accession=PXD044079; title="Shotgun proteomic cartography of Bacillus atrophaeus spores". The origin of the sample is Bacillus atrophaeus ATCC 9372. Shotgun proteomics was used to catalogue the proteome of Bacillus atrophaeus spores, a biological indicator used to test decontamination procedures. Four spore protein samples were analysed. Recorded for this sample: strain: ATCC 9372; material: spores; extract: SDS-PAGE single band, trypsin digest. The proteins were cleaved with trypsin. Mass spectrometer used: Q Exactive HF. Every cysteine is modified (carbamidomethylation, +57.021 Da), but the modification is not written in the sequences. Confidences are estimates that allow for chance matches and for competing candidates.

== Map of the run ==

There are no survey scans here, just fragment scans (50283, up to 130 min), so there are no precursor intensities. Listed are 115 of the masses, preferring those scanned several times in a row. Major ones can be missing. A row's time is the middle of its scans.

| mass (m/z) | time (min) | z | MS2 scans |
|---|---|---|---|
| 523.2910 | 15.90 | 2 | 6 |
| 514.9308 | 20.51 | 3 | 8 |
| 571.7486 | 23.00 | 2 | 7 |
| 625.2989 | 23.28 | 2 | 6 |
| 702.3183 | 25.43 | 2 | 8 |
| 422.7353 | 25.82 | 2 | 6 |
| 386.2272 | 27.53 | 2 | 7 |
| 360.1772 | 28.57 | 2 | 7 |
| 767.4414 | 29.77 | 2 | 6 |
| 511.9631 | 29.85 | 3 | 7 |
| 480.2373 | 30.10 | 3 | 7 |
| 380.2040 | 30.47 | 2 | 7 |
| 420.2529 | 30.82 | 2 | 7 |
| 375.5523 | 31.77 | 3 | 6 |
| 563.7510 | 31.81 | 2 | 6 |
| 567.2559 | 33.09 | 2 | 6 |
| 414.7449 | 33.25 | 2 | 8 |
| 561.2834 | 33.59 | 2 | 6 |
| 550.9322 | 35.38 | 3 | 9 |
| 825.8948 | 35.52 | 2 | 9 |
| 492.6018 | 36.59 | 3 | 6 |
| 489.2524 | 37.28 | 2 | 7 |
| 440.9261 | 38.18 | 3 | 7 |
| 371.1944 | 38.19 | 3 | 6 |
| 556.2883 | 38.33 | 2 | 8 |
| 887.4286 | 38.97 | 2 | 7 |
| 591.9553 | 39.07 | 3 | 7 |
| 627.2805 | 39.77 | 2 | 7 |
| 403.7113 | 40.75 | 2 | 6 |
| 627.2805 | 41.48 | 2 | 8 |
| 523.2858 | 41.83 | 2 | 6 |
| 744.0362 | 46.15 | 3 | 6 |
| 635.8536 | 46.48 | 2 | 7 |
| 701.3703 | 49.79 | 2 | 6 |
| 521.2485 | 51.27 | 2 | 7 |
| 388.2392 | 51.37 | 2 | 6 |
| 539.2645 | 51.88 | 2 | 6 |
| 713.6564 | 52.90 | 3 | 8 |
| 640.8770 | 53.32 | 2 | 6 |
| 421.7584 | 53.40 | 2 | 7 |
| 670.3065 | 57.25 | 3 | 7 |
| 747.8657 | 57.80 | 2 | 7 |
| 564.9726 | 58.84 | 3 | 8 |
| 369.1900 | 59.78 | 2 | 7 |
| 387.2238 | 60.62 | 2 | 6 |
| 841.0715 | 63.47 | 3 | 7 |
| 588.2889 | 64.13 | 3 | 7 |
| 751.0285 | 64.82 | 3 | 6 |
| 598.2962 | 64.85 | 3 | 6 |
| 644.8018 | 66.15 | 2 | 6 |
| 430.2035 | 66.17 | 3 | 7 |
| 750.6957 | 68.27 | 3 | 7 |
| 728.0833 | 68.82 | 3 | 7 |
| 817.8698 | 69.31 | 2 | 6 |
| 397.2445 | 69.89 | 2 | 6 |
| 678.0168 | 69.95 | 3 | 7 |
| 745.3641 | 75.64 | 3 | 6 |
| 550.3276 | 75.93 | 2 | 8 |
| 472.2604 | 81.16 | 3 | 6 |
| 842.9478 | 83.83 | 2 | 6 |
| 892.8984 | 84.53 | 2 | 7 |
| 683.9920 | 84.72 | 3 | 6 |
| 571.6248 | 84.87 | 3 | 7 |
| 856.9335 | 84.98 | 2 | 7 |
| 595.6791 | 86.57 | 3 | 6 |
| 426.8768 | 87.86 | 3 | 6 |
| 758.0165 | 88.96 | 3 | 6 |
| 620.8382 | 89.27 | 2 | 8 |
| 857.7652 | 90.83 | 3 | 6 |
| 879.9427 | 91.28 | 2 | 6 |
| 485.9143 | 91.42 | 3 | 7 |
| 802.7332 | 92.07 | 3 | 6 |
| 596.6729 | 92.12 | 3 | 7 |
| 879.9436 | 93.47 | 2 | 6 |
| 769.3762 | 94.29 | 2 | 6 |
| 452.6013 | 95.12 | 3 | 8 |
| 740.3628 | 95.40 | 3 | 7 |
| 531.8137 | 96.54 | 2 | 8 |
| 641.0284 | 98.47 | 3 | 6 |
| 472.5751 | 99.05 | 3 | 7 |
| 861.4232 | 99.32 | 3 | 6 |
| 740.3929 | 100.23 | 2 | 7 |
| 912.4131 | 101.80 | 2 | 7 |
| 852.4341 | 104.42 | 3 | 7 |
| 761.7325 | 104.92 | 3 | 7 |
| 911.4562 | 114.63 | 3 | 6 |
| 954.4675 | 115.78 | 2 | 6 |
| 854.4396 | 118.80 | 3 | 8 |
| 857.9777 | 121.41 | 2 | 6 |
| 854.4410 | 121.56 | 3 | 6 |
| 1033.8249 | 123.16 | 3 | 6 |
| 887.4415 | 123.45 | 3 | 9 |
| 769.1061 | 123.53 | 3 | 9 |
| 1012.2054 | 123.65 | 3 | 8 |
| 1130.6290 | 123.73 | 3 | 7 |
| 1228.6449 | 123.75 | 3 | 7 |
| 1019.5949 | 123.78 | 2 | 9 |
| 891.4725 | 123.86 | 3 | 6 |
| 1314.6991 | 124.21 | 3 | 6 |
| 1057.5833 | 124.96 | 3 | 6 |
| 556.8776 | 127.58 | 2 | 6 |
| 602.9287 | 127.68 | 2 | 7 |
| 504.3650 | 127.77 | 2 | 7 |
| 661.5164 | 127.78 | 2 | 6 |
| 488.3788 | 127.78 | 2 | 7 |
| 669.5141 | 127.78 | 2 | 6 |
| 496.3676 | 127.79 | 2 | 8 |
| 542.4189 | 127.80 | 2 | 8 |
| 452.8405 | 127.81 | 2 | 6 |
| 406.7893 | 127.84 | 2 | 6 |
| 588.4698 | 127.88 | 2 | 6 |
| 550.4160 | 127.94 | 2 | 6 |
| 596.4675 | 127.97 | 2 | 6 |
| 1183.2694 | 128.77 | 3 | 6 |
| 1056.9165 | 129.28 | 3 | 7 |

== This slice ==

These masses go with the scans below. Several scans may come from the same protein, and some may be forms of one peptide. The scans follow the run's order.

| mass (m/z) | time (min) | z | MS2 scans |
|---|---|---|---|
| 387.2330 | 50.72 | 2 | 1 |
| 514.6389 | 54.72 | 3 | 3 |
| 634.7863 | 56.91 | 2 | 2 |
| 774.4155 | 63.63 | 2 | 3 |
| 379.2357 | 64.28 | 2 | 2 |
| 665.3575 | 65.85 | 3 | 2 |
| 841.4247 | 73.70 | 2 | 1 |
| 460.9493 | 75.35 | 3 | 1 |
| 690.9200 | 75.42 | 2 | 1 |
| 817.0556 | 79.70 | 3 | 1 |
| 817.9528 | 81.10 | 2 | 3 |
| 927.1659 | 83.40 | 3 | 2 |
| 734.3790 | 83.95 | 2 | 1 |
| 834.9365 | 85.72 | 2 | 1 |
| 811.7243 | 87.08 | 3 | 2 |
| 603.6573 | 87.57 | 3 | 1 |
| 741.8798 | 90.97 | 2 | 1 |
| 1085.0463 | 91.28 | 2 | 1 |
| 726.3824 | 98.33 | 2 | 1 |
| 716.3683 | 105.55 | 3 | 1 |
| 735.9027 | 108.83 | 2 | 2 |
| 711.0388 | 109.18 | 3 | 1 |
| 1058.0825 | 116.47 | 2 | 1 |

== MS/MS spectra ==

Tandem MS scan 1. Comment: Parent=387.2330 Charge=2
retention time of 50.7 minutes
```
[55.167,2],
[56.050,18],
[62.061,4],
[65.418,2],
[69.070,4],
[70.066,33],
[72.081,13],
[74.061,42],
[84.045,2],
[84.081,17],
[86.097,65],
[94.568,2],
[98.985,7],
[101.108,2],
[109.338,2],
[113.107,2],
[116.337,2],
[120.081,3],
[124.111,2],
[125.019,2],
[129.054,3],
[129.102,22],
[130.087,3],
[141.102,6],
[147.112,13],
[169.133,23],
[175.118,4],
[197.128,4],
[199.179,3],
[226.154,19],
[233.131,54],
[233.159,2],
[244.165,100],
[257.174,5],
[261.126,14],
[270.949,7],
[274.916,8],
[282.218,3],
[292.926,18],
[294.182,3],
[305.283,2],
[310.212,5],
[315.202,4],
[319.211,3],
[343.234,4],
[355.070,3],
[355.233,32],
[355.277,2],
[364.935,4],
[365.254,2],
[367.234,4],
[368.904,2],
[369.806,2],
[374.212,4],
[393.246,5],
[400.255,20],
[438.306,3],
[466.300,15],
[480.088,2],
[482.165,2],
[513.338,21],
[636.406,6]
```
Peptide: M(ox)IIGVPK [secure]
Explained peaks: immonium P at 70.07, immonium V at 72.08, immonium K-NH3 at 84.08, immonium L/I at 86.10, immonium K at 101.11, y1-H2O at 129.10, y1-NH3 at 130.09, y1 at 147.11, b2-CH4SO at 197.13, y2-H2O at 226.15, a2 at 233.13, y2 at 244.17, y5++ at 257.17, b2 at 261.13, b3-CH4SO at 310.21, y3 at 343.23, parent-CH4SO++ at 355.23, b4-CH4SO at 367.23, b3 at 374.21, y4 at 400.26, b5-CH4SO at 466.30, y5 at 513.34

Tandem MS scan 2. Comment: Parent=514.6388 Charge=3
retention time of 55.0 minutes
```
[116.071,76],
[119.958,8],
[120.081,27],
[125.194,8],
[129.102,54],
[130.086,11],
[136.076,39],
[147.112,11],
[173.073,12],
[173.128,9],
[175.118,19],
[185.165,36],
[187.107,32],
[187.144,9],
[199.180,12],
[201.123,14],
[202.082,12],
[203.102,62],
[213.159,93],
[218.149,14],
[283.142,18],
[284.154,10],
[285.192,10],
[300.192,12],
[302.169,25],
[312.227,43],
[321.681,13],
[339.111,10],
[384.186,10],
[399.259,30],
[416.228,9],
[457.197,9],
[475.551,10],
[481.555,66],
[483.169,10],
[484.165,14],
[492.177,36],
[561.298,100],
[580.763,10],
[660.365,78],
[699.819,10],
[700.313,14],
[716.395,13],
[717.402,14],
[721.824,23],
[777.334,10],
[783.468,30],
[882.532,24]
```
Peptide: GKVTIIGGGVVGTNAAK [probable]
Explained peaks: y1-H2O at 129.10, y1-NH3 at 130.09, y1 at 147.11, y2-NH3 at 201.12, y2 at 218.15, b3 at 285.19, y7-H2O++ at 321.68, y6 at 561.30, y7 at 660.37, b9 at 783.47, b10 at 882.53

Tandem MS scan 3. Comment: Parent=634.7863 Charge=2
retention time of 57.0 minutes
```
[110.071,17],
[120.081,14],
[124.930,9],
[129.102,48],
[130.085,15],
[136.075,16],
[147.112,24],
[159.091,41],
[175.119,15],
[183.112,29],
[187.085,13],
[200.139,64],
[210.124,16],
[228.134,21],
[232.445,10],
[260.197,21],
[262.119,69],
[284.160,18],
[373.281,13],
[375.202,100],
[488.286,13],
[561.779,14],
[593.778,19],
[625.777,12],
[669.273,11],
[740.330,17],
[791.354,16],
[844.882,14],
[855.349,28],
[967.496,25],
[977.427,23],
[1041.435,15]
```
Peptide: QVWDAEM(ox)VM(ox)K [probable]
Explained peaks: y1-H2O at 129.10, y1-NH3 at 130.09, y1 at 147.11, immonium W at 159.09, a2 at 200.14, b2-H2O at 210.12, b2 at 228.13, y3-H2O at 375.20, parent-H2O++ at 625.78, y6 at 740.33, y7-CH4SO at 791.35, y7 at 855.35, y8 at 1041.44

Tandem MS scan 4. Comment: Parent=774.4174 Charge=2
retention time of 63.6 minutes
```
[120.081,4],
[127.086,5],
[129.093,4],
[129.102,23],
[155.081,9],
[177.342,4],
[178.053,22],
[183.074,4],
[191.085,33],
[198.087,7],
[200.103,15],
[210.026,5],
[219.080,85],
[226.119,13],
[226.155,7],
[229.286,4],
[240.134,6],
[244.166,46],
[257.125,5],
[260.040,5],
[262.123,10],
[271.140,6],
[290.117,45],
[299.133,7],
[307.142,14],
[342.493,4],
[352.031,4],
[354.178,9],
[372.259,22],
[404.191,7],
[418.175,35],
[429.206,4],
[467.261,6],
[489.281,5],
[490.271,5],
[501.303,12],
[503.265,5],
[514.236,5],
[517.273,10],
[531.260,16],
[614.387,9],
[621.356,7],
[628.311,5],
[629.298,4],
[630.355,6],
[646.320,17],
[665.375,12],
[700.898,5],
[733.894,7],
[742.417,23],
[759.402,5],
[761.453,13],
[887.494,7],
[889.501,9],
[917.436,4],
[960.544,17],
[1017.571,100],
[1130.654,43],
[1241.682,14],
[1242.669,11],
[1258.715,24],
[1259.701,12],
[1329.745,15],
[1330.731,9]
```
Peptide: M(ox)AAQIGAQFLEKPK [secure]
Explained peaks: immonium F at 120.08, y1-H2O at 129.10, b2-CH4SO at 155.08, a2 at 191.09, int AQ at 200.10, b2 at 219.08, b3-CH4SO at 226.12, y2-H2O at 226.16, y2 at 244.17, int GAQ at 257.13, a3 at 262.12, int AAQ at 271.14, b3 at 290.12, b4-CH4SO at 354.18, y3 at 372.26, int GAQF at 404.19, b4 at 418.18, b5-CH4SO at 467.26, y4 at 501.30, a5 at 503.27, b5-NH3 at 514.24, b5 at 531.26, y5 at 614.39, y12++ at 665.38, y13++ at 700.90, parent-CH4SO++ at 742.42, y6 at 761.45, y8 at 960.54, y9 at 1017.57, y10 at 1130.65, y11-NH3 at 1241.68, y11 at 1258.72, y12 at 1329.75

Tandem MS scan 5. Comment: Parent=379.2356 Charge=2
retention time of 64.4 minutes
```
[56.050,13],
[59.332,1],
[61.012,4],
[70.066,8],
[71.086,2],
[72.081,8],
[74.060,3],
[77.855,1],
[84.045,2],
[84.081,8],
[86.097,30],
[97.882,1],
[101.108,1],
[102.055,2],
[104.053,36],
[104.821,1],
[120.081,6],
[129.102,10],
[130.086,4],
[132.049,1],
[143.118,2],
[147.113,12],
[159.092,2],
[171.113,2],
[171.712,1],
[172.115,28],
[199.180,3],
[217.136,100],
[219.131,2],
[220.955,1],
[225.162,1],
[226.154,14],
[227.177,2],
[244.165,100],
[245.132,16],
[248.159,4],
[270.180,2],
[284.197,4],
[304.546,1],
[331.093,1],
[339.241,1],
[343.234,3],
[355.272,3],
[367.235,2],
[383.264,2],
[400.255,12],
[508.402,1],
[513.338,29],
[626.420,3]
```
Against scan 1, the neutral mass is about 15.99 Da lighter. The peaks in common include scan 1's y1, y2, y3, y4 and y5. Shifted by that mass: that scan's b2 to 245.13.
Peptide: MIIGVPK [secure]
Explained peaks: immonium P at 70.07, immonium V at 72.08, immonium K-NH3 at 84.08, immonium L/I at 86.10, immonium K at 101.11, immonium M at 104.05, y1-H2O at 129.10, y1-NH3 at 130.09, int IG-CO at 143.12, y1 at 147.11, int IG at 171.11, int II-CO at 199.18, a2 at 217.14, y2-H2O at 226.15, int II at 227.18, y2 at 244.17, b2 at 245.13, int IGV at 270.18, int IIG at 284.20, y3 at 343.23, int IGVP at 367.24, int IIGV at 383.26, y4 at 400.26, y5 at 513.34, y6 at 626.42

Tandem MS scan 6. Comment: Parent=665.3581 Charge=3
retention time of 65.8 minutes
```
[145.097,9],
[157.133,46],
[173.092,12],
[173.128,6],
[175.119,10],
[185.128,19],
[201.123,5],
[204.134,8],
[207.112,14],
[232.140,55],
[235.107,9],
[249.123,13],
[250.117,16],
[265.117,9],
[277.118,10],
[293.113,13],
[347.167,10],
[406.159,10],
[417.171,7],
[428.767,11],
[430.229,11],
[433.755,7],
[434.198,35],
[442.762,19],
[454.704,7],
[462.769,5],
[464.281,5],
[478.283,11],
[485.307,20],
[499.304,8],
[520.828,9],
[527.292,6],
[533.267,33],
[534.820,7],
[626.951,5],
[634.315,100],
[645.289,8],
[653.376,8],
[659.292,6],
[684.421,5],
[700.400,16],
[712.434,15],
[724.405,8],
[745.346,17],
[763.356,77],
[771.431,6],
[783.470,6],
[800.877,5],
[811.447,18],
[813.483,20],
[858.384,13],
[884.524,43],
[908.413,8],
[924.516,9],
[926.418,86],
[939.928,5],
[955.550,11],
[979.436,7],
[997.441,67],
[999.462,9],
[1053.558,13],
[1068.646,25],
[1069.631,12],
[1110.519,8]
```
Peptide: ALKDKGVTAIAYETVSDGR [secure]
Explained peaks: int TA-CO at 145.10, a2 at 157.13, int TA at 173.09, int VT-CO at 173.13, y1 at 175.12, b2 at 185.13, int VT at 201.12, int AY-CO at 207.11, y2 at 232.14, int AY at 235.11, int YE-CO at 265.12, int YE at 293.11, y3 at 347.17, y4-NH3 at 417.17, b9-H2O++ at 433.76, y4 at 434.20, b9++ at 442.76, y8-H2O++ at 454.70, int LKDK at 485.31, b10++ at 499.30, y5 at 533.27, b11++ at 534.82, y6 at 634.32, b7 at 712.43, y7-H2O at 745.35, y7 at 763.36, b8 at 813.48, b9 at 884.52, y8-H2O at 908.41, y8 at 926.42, b11 at 1068.65

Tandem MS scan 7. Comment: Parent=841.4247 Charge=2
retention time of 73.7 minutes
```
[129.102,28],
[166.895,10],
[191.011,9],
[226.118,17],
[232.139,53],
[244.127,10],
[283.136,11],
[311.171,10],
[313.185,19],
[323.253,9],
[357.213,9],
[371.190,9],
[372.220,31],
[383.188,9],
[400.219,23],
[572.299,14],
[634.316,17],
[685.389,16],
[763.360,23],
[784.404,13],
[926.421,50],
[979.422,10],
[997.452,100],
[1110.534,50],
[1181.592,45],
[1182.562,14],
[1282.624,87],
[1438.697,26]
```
Compared with scan 6, the neutral mass is about 312.22 Da lighter. The peaks in common include that scan's y2, y6, y7 and y8. Shifted by that mass: scan 6's b7 to 400.22 (b4 here), b9 to 572.30 (b6 here).
Peptide: DKGVTAIAYETVSDGR [secure]
Explained peaks: b2-H2O at 226.12, y2 at 232.14, b2 at 244.13, b3-H2O at 283.14, int TAIA at 357.21, a4 at 372.22, b4-NH3 at 383.19, b4 at 400.22, b6 at 572.30, y6 at 634.32, b7 at 685.39, y7 at 763.36, y8 at 926.42, y9 at 997.45, y10 at 1110.53, y11 at 1181.59, y12 at 1282.62, y14 at 1438.70

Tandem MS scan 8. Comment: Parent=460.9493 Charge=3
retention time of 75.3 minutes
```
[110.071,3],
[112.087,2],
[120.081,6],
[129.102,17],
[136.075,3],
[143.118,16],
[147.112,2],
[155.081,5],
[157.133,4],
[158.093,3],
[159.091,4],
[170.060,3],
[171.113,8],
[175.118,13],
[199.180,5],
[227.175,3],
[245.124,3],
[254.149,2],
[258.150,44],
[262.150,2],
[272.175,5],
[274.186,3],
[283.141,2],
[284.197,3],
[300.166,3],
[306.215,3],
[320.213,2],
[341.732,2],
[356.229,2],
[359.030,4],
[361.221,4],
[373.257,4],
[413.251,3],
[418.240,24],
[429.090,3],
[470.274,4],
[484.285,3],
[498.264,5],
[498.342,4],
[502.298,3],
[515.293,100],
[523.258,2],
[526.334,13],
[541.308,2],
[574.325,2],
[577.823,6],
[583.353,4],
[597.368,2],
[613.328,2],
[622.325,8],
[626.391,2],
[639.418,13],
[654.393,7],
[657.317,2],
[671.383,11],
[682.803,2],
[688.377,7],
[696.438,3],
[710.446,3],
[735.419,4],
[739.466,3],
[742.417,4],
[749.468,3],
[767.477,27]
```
Peptide: GGKGILLAGVPGVSR [secure]
Explained peaks: immonium R-NH3 at 112.09, int GI-CO at 143.12, int PG at 155.08, y1-NH3 at 158.09, int GI at 171.11, y1 at 175.12, int IL-CO at 199.18, int IL at 227.18, y2-NH3 at 245.12, int GVP at 254.15, y5++ at 258.15, y2 at 262.15, b4-NH3 at 283.14, int GIL at 284.20, b4 at 300.17, b7++ at 320.21, int GKGI at 356.23, y3 at 361.22, b5 at 413.25, y4 at 418.24, y5-NH3 at 498.26, a6 at 498.34, b12-NH3++ at 502.30, y5 at 515.29, b6 at 526.33, b7 at 639.42, y7 at 671.38, y8 at 742.42, b9-H2O at 749.47, b9 at 767.48

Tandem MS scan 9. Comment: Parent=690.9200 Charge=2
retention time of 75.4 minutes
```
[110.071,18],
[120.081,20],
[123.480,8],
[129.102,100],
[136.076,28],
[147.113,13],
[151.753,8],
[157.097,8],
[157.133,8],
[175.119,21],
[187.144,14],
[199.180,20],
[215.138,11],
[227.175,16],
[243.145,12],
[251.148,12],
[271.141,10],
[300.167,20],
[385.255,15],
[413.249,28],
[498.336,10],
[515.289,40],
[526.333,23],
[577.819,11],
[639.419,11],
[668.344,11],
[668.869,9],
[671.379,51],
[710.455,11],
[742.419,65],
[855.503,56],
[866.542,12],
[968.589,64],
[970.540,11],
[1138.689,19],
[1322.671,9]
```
The same neutral mass as scan 8, in a different charge state and at about the same time. The peaks in common include scan 8's b4, b5, b6, b7, y1, y5, y7 and y8.
Peptide: GGKGILLAGVPGVSR [secure]
Explained peaks: int GV-CO at 129.10, int GV at 157.10, y1 at 175.12, int IL-CO at 199.18, int IL at 227.18, b3 at 243.15, b4 at 300.17, a5 at 385.26, b5 at 413.25, a6 at 498.34, y5 at 515.29, b6 at 526.33, b7 at 639.42, y7 at 671.38, b8 at 710.46, y8 at 742.42, y9 at 855.50, b10 at 866.54, y10 at 968.59, y12 at 1138.69

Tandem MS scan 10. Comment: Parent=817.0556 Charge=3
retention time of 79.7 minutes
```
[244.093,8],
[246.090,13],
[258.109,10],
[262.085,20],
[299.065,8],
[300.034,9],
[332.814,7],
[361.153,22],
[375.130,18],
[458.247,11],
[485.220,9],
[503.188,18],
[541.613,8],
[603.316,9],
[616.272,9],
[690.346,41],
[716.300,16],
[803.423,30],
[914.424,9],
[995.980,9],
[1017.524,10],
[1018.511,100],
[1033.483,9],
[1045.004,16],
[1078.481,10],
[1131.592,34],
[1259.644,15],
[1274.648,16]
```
Peptide: M(ox)NVVVNYHSDPSGAEETIETIK [uncertain]
Explained peaks: b2 at 262.09, b3 at 361.15, y19++ at 1045.00, y12 at 1274.65

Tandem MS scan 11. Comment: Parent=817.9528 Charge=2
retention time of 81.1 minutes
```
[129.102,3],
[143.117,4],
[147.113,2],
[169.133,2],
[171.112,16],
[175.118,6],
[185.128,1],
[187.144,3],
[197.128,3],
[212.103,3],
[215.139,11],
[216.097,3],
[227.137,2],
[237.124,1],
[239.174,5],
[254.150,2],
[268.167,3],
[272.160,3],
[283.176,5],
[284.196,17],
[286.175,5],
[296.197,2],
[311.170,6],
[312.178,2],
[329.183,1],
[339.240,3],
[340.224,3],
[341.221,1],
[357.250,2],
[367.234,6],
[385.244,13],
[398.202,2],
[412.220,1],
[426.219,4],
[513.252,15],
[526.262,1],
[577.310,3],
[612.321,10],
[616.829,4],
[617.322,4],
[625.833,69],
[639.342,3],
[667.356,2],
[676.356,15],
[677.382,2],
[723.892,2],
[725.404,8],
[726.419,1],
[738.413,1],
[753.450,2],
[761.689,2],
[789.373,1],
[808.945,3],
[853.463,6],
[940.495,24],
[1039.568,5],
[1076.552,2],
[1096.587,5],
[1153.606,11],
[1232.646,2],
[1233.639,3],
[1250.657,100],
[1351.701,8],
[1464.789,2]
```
Peptide: VALTPGGVSQLVSGGHR [secure]
Explained peaks: a2 at 143.12, b2 at 171.11, y1 at 175.12, int AL at 185.13, int LT-CO at 187.14, int LT-H2O at 197.13, int PGG at 212.10, int LT at 215.14, int SQ at 216.10, int ALT-H2O at 268.17, b3 at 284.20, int ALT at 286.18, int PGGV at 311.17, y2 at 312.18, int SQL at 329.18, int QLV at 341.22, a4 at 357.25, b4-H2O at 367.23, b4 at 385.24, int PGGVS at 398.20, y4 at 426.22, y5 at 513.25, int PGGVSQ at 526.26, y12++ at 577.31, y6 at 612.32, y13-H2O++ at 616.83, y13-NH3++ at 617.32, y13++ at 625.83, y14-H2O++ at 667.36, y14++ at 676.36, y15-H2O++ at 723.89, y7 at 725.40, parent-H2O++ at 808.95, y8 at 853.46, y9 at 940.50, y10 at 1039.57, y11 at 1096.59, y12 at 1153.61, y13-H2O at 1232.65, y13-NH3 at 1233.64, y13 at 1250.66, y14 at 1351.70, y15 at 1464.79

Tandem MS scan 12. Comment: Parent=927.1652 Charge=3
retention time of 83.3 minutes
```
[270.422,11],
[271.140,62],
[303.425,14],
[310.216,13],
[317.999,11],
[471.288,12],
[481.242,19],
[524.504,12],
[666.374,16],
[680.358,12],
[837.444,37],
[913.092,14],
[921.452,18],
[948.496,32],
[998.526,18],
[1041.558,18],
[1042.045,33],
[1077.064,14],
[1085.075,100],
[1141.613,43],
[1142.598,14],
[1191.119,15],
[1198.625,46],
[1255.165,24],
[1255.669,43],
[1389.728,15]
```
Peptide: GNVLNISSVHQQIPRPLNVQYSTSK [probable]
Explained peaks: b3 at 271.14, b5-NH3 at 481.24, b7-H2O at 680.36, y16++ at 948.50, y18++ at 1041.56, y19++ at 1085.08, y20++ at 1141.61, y21++ at 1198.63, y22++ at 1255.17, y22++ M+1 at 1255.67, y12 at 1389.73

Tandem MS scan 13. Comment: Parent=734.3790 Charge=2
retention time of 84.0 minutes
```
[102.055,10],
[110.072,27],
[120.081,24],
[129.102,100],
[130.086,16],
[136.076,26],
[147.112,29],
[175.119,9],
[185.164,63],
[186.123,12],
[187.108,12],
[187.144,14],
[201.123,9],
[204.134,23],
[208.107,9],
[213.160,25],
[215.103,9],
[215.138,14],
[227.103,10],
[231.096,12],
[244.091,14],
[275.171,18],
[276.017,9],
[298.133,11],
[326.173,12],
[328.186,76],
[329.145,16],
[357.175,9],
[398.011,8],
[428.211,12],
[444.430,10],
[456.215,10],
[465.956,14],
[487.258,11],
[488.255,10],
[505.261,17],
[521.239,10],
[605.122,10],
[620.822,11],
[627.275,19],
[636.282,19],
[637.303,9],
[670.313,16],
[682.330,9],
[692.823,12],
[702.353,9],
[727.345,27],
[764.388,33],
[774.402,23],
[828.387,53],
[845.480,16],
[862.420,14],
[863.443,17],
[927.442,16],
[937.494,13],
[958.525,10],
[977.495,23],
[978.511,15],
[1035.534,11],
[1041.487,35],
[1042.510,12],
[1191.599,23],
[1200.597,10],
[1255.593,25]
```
Peptide: VIDVNVTGTFM(ox)GAK [secure]
Explained peaks: immonium F at 120.08, y1-H2O at 129.10, y1-NH3 at 130.09, y1 at 147.11, a2 at 185.16, y2-NH3 at 201.12, b2 at 213.16, y3 at 275.17, b3 at 328.19, int DVN at 329.15, int DVNV at 428.21, y6 at 670.31, y7 at 727.35, y8-CH4SO at 764.39, y8 at 828.39, y9 at 927.44, y10-CH4SO at 977.50, y10 at 1041.49, y12-CH4SO at 1191.60, y12 at 1255.59

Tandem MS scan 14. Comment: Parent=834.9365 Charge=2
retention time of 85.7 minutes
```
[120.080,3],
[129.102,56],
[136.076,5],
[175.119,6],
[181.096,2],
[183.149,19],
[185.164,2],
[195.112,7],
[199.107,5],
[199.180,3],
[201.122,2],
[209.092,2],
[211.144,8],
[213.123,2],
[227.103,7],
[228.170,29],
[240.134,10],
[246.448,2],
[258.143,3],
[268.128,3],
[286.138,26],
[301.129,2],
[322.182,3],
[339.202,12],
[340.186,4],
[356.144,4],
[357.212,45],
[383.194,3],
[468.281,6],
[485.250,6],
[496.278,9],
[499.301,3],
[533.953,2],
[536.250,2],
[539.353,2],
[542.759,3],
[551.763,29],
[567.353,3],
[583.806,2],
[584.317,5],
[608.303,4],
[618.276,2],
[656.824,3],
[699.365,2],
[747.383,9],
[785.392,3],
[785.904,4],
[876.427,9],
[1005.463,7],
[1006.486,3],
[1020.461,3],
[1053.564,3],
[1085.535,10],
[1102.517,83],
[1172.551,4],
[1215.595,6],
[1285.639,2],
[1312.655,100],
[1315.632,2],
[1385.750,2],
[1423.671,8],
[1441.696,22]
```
Peptide: VKEPLPEEYVYFR [secure]
Explained peaks: immonium F at 120.08, immonium Y at 136.08, y1 at 175.12, int EP-CO at 199.11, int EP-H2O at 209.09, b2-NH3 at 211.14, int EP at 227.10, b2 at 228.17, int KE-H2O at 240.13, int KE at 258.14, y2 at 322.18, b3-H2O at 339.20, b3-NH3 at 340.19, int PEE at 356.14, b3 at 357.21, int KEPL at 468.28, y3 at 485.25, a5 at 539.35, y8-H2O++ at 542.76, y8++ at 551.76, b5 at 567.35, b10-H2O++ at 583.81, y4 at 584.32, y9++ at 608.30, int PEEYV at 618.28, y10++ at 656.82, y5 at 747.38, y12++ at 785.39, y6 at 876.43, y7 at 1005.46, y8 at 1102.52, y9 at 1215.60, y10 at 1312.66, y11-H2O at 1423.67, y11 at 1441.70

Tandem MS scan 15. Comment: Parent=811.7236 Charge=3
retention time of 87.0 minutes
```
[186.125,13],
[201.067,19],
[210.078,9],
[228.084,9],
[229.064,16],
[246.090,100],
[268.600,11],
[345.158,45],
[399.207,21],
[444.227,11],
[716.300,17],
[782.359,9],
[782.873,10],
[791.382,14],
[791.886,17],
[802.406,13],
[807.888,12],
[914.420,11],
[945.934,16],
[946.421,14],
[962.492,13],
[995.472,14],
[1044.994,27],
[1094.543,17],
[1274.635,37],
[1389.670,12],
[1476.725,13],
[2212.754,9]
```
Peptide: MNVVVNYHSDPSGAEETIETIK [probable]
Explained peaks: b2-H2O at 228.08, b2-NH3 at 229.06, b2 at 246.09, b3 at 345.16, b4 at 444.23, y17++ at 945.93, y8 at 962.49, y18++ at 995.47, y19++ at 1044.99, y20++ at 1094.54, y12 at 1274.64, y13 at 1389.67, y14 at 1476.73

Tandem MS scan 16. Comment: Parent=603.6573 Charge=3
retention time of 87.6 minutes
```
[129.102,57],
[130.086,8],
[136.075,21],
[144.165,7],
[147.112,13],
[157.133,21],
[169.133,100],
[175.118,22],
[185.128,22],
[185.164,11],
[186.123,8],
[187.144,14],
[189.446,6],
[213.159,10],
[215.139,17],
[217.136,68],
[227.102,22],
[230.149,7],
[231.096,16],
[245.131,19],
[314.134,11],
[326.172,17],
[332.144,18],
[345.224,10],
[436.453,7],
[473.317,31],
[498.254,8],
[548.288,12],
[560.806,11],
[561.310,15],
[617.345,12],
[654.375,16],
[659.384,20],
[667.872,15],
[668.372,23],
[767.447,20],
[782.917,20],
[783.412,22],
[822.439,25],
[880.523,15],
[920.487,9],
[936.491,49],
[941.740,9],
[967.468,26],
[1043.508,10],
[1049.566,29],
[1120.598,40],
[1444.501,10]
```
Peptide: LMTETLALNYADKGIR [secure]
Explained peaks: immonium Y at 136.08, int LA-CO at 157.13, y1 at 175.12, int LA at 185.13, int KG at 186.12, int TL-CO at 187.14, int TL at 215.14, a2 at 217.14, int TE at 231.10, b2 at 245.13, int TET-H2O at 314.13, int TET at 332.14, y3 at 345.22, y4 at 473.32, y10++ at 560.81, y10++ M+1 at 561.31, y11++ at 617.35, y6 at 659.38, y12++ at 667.87, y12++ M+1 at 668.37, y14++ at 782.92, y14++ M+1 at 783.41, y7 at 822.44, y8 at 936.49, y9 at 1049.57, y10 at 1120.60

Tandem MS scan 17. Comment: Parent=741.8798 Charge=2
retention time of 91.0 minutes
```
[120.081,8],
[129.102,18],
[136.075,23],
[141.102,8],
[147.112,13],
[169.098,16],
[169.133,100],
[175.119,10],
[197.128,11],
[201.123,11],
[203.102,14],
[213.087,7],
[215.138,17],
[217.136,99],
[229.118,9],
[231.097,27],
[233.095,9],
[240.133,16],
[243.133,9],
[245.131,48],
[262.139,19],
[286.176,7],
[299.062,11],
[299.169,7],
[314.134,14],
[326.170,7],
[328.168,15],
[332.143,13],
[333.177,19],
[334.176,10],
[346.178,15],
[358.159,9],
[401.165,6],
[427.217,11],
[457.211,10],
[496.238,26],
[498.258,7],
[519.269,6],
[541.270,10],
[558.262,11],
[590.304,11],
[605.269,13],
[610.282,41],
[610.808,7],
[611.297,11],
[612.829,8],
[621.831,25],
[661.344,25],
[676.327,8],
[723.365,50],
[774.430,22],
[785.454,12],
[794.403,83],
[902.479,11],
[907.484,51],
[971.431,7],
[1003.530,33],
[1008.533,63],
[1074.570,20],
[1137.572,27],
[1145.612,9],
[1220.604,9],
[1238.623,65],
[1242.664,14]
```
Against scan 16, this peptide measures about 326.21 Da lighter. The peaks in common include scan 16's b2. Moved by the same mass: that scan's y4 to 147.11 (y1 here), y6 to 333.18 (y3 here), y7 to 496.24 (y4 here), y8 to 610.28 (y5 here), y9 to 723.37 (y6 here).
Peptide: LMTETLALNYADK [secure]
Explained peaks: y1-H2O at 129.10, immonium Y at 136.08, y1 at 147.11, int TL-H2O at 197.13, int TE-CO at 203.10, int TE-H2O at 213.09, int TL at 215.14, a2 at 217.14, int TE at 231.10, int MT at 233.10, b2 at 245.13, y2 at 262.14, int TLA at 286.18, int ALN at 299.17, int TET-H2O at 314.13, b3-H2O at 328.17, int TET at 332.14, y3 at 333.18, b3 at 346.18, b4-H2O at 457.21, y4 at 496.24, b5-H2O at 558.26, y5 at 610.28, y11-H2O++ at 610.81, y11-NH3++ at 611.30, y12-H2O++ at 676.33, y6 at 723.37, y7 at 794.40, y8 at 907.48, y9 at 1008.53, y10 at 1137.57, y11-H2O at 1220.60, y11 at 1238.62

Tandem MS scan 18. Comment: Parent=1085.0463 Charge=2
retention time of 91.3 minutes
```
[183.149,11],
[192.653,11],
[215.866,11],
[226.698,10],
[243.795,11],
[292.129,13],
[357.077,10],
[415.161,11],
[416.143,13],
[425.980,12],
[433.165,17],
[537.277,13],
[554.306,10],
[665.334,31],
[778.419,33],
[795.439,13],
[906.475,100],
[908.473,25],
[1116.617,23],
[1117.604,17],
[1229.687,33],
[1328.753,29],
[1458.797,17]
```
Peptide: unknown

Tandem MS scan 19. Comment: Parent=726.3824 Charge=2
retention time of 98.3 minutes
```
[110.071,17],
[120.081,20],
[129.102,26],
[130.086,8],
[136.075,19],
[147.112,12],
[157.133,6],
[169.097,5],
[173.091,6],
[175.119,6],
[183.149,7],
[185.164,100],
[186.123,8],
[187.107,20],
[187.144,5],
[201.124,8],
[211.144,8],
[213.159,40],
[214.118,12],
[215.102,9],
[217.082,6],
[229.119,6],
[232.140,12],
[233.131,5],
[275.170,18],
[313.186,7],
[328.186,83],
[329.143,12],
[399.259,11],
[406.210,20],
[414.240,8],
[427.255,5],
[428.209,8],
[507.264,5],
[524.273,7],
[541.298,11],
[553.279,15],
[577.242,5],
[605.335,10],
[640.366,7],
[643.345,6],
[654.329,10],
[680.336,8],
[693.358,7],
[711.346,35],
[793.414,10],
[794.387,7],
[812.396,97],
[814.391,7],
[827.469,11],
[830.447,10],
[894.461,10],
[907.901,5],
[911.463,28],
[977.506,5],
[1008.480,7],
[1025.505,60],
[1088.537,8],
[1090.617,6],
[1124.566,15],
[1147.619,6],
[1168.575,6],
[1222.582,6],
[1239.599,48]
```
Compared with scan 13, the neutral mass is about 15.99 Da lighter. Shared peaks include scan 13's b2, b3, y1 and y3. Shifted by that mass: that scan's y6 to 654.33, y7 to 711.35, y8 to 812.40, y9 to 911.46, y10 to 1025.51.
Peptide: VIDVNVTGTFMGAK [secure]
Explained peaks: immonium F at 120.08, y1-H2O at 129.10, y1-NH3 at 130.09, y1 at 147.11, a2 at 185.16, int VN-CO at 186.12, int DV-CO at 187.11, y2-NH3 at 201.12, b2 at 213.16, int VN at 214.12, int DV at 215.10, int ID at 229.12, y3 at 275.17, int VNV at 313.19, b3 at 328.19, int DVN at 329.14, a4 at 399.26, y4 at 406.21, b4 at 427.26, int DVNV at 428.21, b5-NH3 at 524.27, b5 at 541.30, y5 at 553.28, b6 at 640.37, y6 at 654.33, y7 at 711.35, y8-H2O at 794.39, y8 at 812.40, y9 at 911.46, y10-NH3 at 1008.48, y10 at 1025.51, y11 at 1124.57, y12-NH3 at 1222.58, y12 at 1239.60

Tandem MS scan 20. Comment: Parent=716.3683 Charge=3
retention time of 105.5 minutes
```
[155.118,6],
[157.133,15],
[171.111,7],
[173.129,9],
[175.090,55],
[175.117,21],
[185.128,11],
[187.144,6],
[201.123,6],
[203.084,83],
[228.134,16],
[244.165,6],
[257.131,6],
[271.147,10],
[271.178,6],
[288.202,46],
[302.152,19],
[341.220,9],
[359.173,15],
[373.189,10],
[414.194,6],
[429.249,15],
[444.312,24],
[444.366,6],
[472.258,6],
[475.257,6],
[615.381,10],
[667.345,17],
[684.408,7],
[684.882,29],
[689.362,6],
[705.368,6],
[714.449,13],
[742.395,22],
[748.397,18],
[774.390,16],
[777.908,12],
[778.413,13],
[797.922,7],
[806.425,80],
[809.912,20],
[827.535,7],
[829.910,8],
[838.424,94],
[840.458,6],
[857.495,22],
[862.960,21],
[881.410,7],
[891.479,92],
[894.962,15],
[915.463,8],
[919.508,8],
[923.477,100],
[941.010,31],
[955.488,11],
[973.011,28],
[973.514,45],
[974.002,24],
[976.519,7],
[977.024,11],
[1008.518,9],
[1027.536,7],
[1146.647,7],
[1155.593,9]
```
Peptide: MAVGLGADVTM(ox)IDLNADRLR [secure]
Explained peaks: int AV at 171.11, int VT-CO at 173.13, a2 at 175.09, y1 at 175.12, int VT at 201.12, b2 at 203.08, int LN at 228.13, y2-NH3 at 271.18, y2 at 288.20, b3 at 302.15, int AVGL at 341.22, b4 at 359.17, int DLNA at 414.19, y7++ at 429.25, b5 at 472.26, y11++ at 667.35, y13-CH4SO++ at 742.40, y13++ at 774.39, y14-CH4SO++ at 777.91, y14-CH4SO++ M+1 at 778.41, y15-CH4SO++ at 806.43, y14++ at 809.91, y15-NH3++ at 829.91, y15++ at 838.42, y7-NH3 at 840.46, y7 at 857.50, y16-CH4SO++ at 862.96, y17-CH4SO++ at 891.48, y16++ at 894.96, b10 at 915.46, y17++ at 923.48, y18-CH4SO++ at 941.01, y8-NH3 at 955.49, y18++ at 973.01, y18++ M+1 at 973.51, y19++ at 1008.52

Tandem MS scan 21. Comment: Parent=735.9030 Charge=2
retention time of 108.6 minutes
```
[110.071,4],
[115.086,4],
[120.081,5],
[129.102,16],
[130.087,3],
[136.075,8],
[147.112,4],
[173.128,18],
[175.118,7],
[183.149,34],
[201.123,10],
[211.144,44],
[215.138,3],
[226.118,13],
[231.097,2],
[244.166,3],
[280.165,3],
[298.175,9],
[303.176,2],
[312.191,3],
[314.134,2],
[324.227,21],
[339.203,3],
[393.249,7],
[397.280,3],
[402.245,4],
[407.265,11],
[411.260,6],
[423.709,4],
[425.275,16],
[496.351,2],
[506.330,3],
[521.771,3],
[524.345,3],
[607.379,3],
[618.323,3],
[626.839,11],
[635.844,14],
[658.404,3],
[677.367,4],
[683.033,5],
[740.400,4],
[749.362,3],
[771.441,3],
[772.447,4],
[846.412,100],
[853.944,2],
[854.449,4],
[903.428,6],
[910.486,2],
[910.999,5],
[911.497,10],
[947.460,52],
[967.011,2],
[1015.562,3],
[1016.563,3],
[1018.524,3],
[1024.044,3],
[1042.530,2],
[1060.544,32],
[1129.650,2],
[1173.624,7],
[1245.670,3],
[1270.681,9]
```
Peptide: SLPLLTPMSEVAGR [secure]
Explained peaks: a2 at 173.13, y1 at 175.12, int LP-CO at 183.15, b2 at 201.12, int LP at 211.14, int LT at 215.14, b3-H2O at 280.17, b3 at 298.18, y3 at 303.18, int LTP at 312.19, int LPL at 324.23, b4-H2O at 393.25, y4 at 402.25, b4 at 411.26, y8++ at 423.71, int PLLT at 425.28, a5 at 496.35, b5-H2O at 506.33, y10-H2O++ at 521.77, b5 at 524.35, b6-H2O at 607.38, y6 at 618.32, y12-H2O++ at 626.84, y12++ at 635.84, y7 at 749.36, y8 at 846.41, y9 at 947.46, y10-H2O at 1042.53, y10 at 1060.54, y11 at 1173.62, y12 at 1270.68

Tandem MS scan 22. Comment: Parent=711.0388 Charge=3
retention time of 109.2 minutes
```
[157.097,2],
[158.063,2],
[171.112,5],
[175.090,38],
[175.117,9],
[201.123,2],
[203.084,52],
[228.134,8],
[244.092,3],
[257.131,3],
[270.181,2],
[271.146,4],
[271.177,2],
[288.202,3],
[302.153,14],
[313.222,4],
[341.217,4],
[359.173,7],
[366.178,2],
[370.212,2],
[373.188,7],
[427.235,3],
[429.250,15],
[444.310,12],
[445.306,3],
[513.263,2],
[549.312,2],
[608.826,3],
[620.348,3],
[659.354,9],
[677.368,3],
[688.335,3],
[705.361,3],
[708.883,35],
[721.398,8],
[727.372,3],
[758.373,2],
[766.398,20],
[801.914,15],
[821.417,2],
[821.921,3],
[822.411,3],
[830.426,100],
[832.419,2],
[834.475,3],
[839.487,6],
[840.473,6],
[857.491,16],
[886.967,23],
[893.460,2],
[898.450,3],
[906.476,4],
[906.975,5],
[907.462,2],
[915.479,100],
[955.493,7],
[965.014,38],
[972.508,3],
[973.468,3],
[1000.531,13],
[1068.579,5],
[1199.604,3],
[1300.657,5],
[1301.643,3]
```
Against scan 20, the neutral mass is about 15.99 Da lighter. Shared peaks include that scan's b2, b3, b4, y1, y2, y7 and y7++. Moved by the same mass, divided by the ion's charge: scan 20's y11++ to 659.35, y13++ to 766.40, y14++ to 801.91, y15++ to 830.43, y16++ to 886.97.
Peptide: MAVGLGADVTMIDLNADRLR [secure]
Explained peaks: int VG at 157.10, int AV at 171.11, a2 at 175.09, y1 at 175.12, int VT at 201.12, b2 at 203.08, int LN at 228.13, int GAD at 244.09, int VGL at 270.18, y2-NH3 at 271.18, y2 at 288.20, b3 at 302.15, int AVGL at 341.22, b4 at 359.17, y7++ at 429.25, y10++ at 608.83, y11++ at 659.35, parent-NH3+++ at 705.36, y12++ at 708.88, y13++ at 766.40, y14++ at 801.91, y15-H2O++ at 821.42, y15-H2O++ M+1 at 821.92, y15++ at 830.43, y7-H2O at 839.49, y7-NH3 at 840.47, y7 at 857.49, y16++ at 886.97, y17-H2O++ at 906.48, y17-H2O++ M+1 at 906.98, y17++ at 915.48, y8-NH3 at 955.49, y18++ at 965.01, y19++ at 1000.53, y9-NH3 at 1068.58, y11-NH3 at 1300.66

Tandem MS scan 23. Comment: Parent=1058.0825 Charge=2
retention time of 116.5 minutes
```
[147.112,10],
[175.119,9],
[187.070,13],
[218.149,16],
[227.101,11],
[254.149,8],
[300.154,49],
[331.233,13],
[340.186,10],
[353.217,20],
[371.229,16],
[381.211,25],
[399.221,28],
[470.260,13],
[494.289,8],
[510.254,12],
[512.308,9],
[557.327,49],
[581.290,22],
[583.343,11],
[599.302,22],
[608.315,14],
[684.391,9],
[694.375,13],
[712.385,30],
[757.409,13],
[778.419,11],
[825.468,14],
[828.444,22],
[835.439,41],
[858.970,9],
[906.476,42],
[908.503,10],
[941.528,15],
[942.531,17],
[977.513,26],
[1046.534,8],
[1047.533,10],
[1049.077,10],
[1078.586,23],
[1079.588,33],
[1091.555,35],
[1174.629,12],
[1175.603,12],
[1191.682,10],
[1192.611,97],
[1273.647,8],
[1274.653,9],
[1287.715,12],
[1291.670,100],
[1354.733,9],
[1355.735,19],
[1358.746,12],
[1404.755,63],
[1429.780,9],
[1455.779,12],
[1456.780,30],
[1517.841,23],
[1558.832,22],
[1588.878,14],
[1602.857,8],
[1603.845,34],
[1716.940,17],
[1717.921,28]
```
Peptide: EGLVLFTYLHLAAEPELAK picked at isotope +1 [secure]
Explained peaks: y1 at 147.11, b2 at 187.07, y2 at 218.15, b3 at 300.15, y3 at 331.23, int PEL at 340.19, a4 at 371.23, b4-H2O at 381.21, b4 at 399.22, b5 at 512.31, y5 at 557.33, y7 at 757.41, y8 at 828.44, y9 at 941.53, y9 M+1 at 942.53, y10 at 1078.59, y10 M+1 at 1079.59, y12 at 1354.73, y12 M+1 at 1355.74, y13 at 1455.78, y13 M+1 at 1456.78, y14 at 1602.86

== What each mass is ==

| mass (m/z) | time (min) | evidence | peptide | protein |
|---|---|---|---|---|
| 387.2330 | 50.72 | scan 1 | M(ox)IIGVPK | Alanine dehydrogenase (A0ABM5M0W5) |
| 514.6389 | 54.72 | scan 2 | GKVTIIGGGVVGTNAAK | Alanine dehydrogenase (A0ABM5M0W5) |
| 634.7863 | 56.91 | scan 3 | QVWDAEM(ox)VM(ox)K | Alanine dehydrogenase (A0ABM5M0W5) |
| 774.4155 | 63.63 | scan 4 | M(ox)AAQIGAQFLEKPK | Alanine dehydrogenase (A0ABM5M0W5) |
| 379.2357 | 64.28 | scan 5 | MIIGVPK | Alanine dehydrogenase (A0ABM5M0W5) |
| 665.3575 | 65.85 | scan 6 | ALKDKGVTAIAYETVSDGR | Alanine dehydrogenase (A0ABM5M0W5) |
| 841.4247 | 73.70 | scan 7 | DKGVTAIAYETVSDGR | Alanine dehydrogenase (A0ABM5M0W5) |
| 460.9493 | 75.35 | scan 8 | GGKGILLAGVPGVSR | Alanine dehydrogenase (A0ABM5M0W5) |
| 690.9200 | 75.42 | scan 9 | GGKGILLAGVPGVSR | Alanine dehydrogenase (A0ABM5M0W5) |
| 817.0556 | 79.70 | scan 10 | M(ox)NVVVNYHSDPSGAEETIETIK (uncertain) | Dehydrogenase (A0ABN3ZFS9), if the peptide is right |
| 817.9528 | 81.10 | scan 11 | VALTPGGVSQLVSGGHR | Alanine dehydrogenase (A0ABM5M0W5) |
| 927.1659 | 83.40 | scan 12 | GNVLNISSVHQQIPRPLNVQYSTSK | Dehydrogenase (A0ABN3ZFS9) |
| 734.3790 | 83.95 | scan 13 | VIDVNVTGTFM(ox)GAK | Dehydrogenase (A0ABN3ZFS9) |
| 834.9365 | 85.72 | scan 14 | VKEPLPEEYVYFR | Alanine dehydrogenase (A0ABM5M0W5) |
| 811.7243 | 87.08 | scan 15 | MNVVVNYHSDPSGAEETIETIK | Dehydrogenase (A0ABN3ZFS9) |
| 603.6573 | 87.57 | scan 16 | LMTETLALNYADKGIR | Dehydrogenase (A0ABN3ZFS9) |
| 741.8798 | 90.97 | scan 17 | LMTETLALNYADK | Dehydrogenase (A0ABN3ZFS9) |
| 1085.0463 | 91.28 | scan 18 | no label | - |
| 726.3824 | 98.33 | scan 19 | VIDVNVTGTFMGAK | Dehydrogenase (A0ABN3ZFS9) |
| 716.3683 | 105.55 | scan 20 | MAVGLGADVTM(ox)IDLNADRLR | Alanine dehydrogenase (A0ABM5M0W5) |
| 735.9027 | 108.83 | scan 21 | SLPLLTPMSEVAGR | Alanine dehydrogenase (A0ABM5M0W5) |
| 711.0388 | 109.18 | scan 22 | MAVGLGADVTMIDLNADRLR | Alanine dehydrogenase (A0ABM5M0W5) |
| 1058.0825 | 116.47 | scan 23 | EGLVLFTYLHLAAEPELAK picked at isotope +1 | Alanine dehydrogenase (A0ABM5M0W5) |

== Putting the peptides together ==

- Scans 1, 2, 3, 4, 5, 6, 7, 8, 9, 11, 14, 20, 21, 22 and 23: 12 peptides of Alanine dehydrogenase (BATR1942_13785, A0ABM5M0W5). These scans cover residues 1-7, 16-32 and 63-203 of its 378 residues.
- Scans 12, 13, 15, 16, 17 and 19: 5 peptides of Dehydrogenase (BATR1942_20045, A0ABN3ZFS9). These scans cover residues 32-53, 113-126, 139-163 and 168-183 of its 258 residues. Scan 10 may belong here too.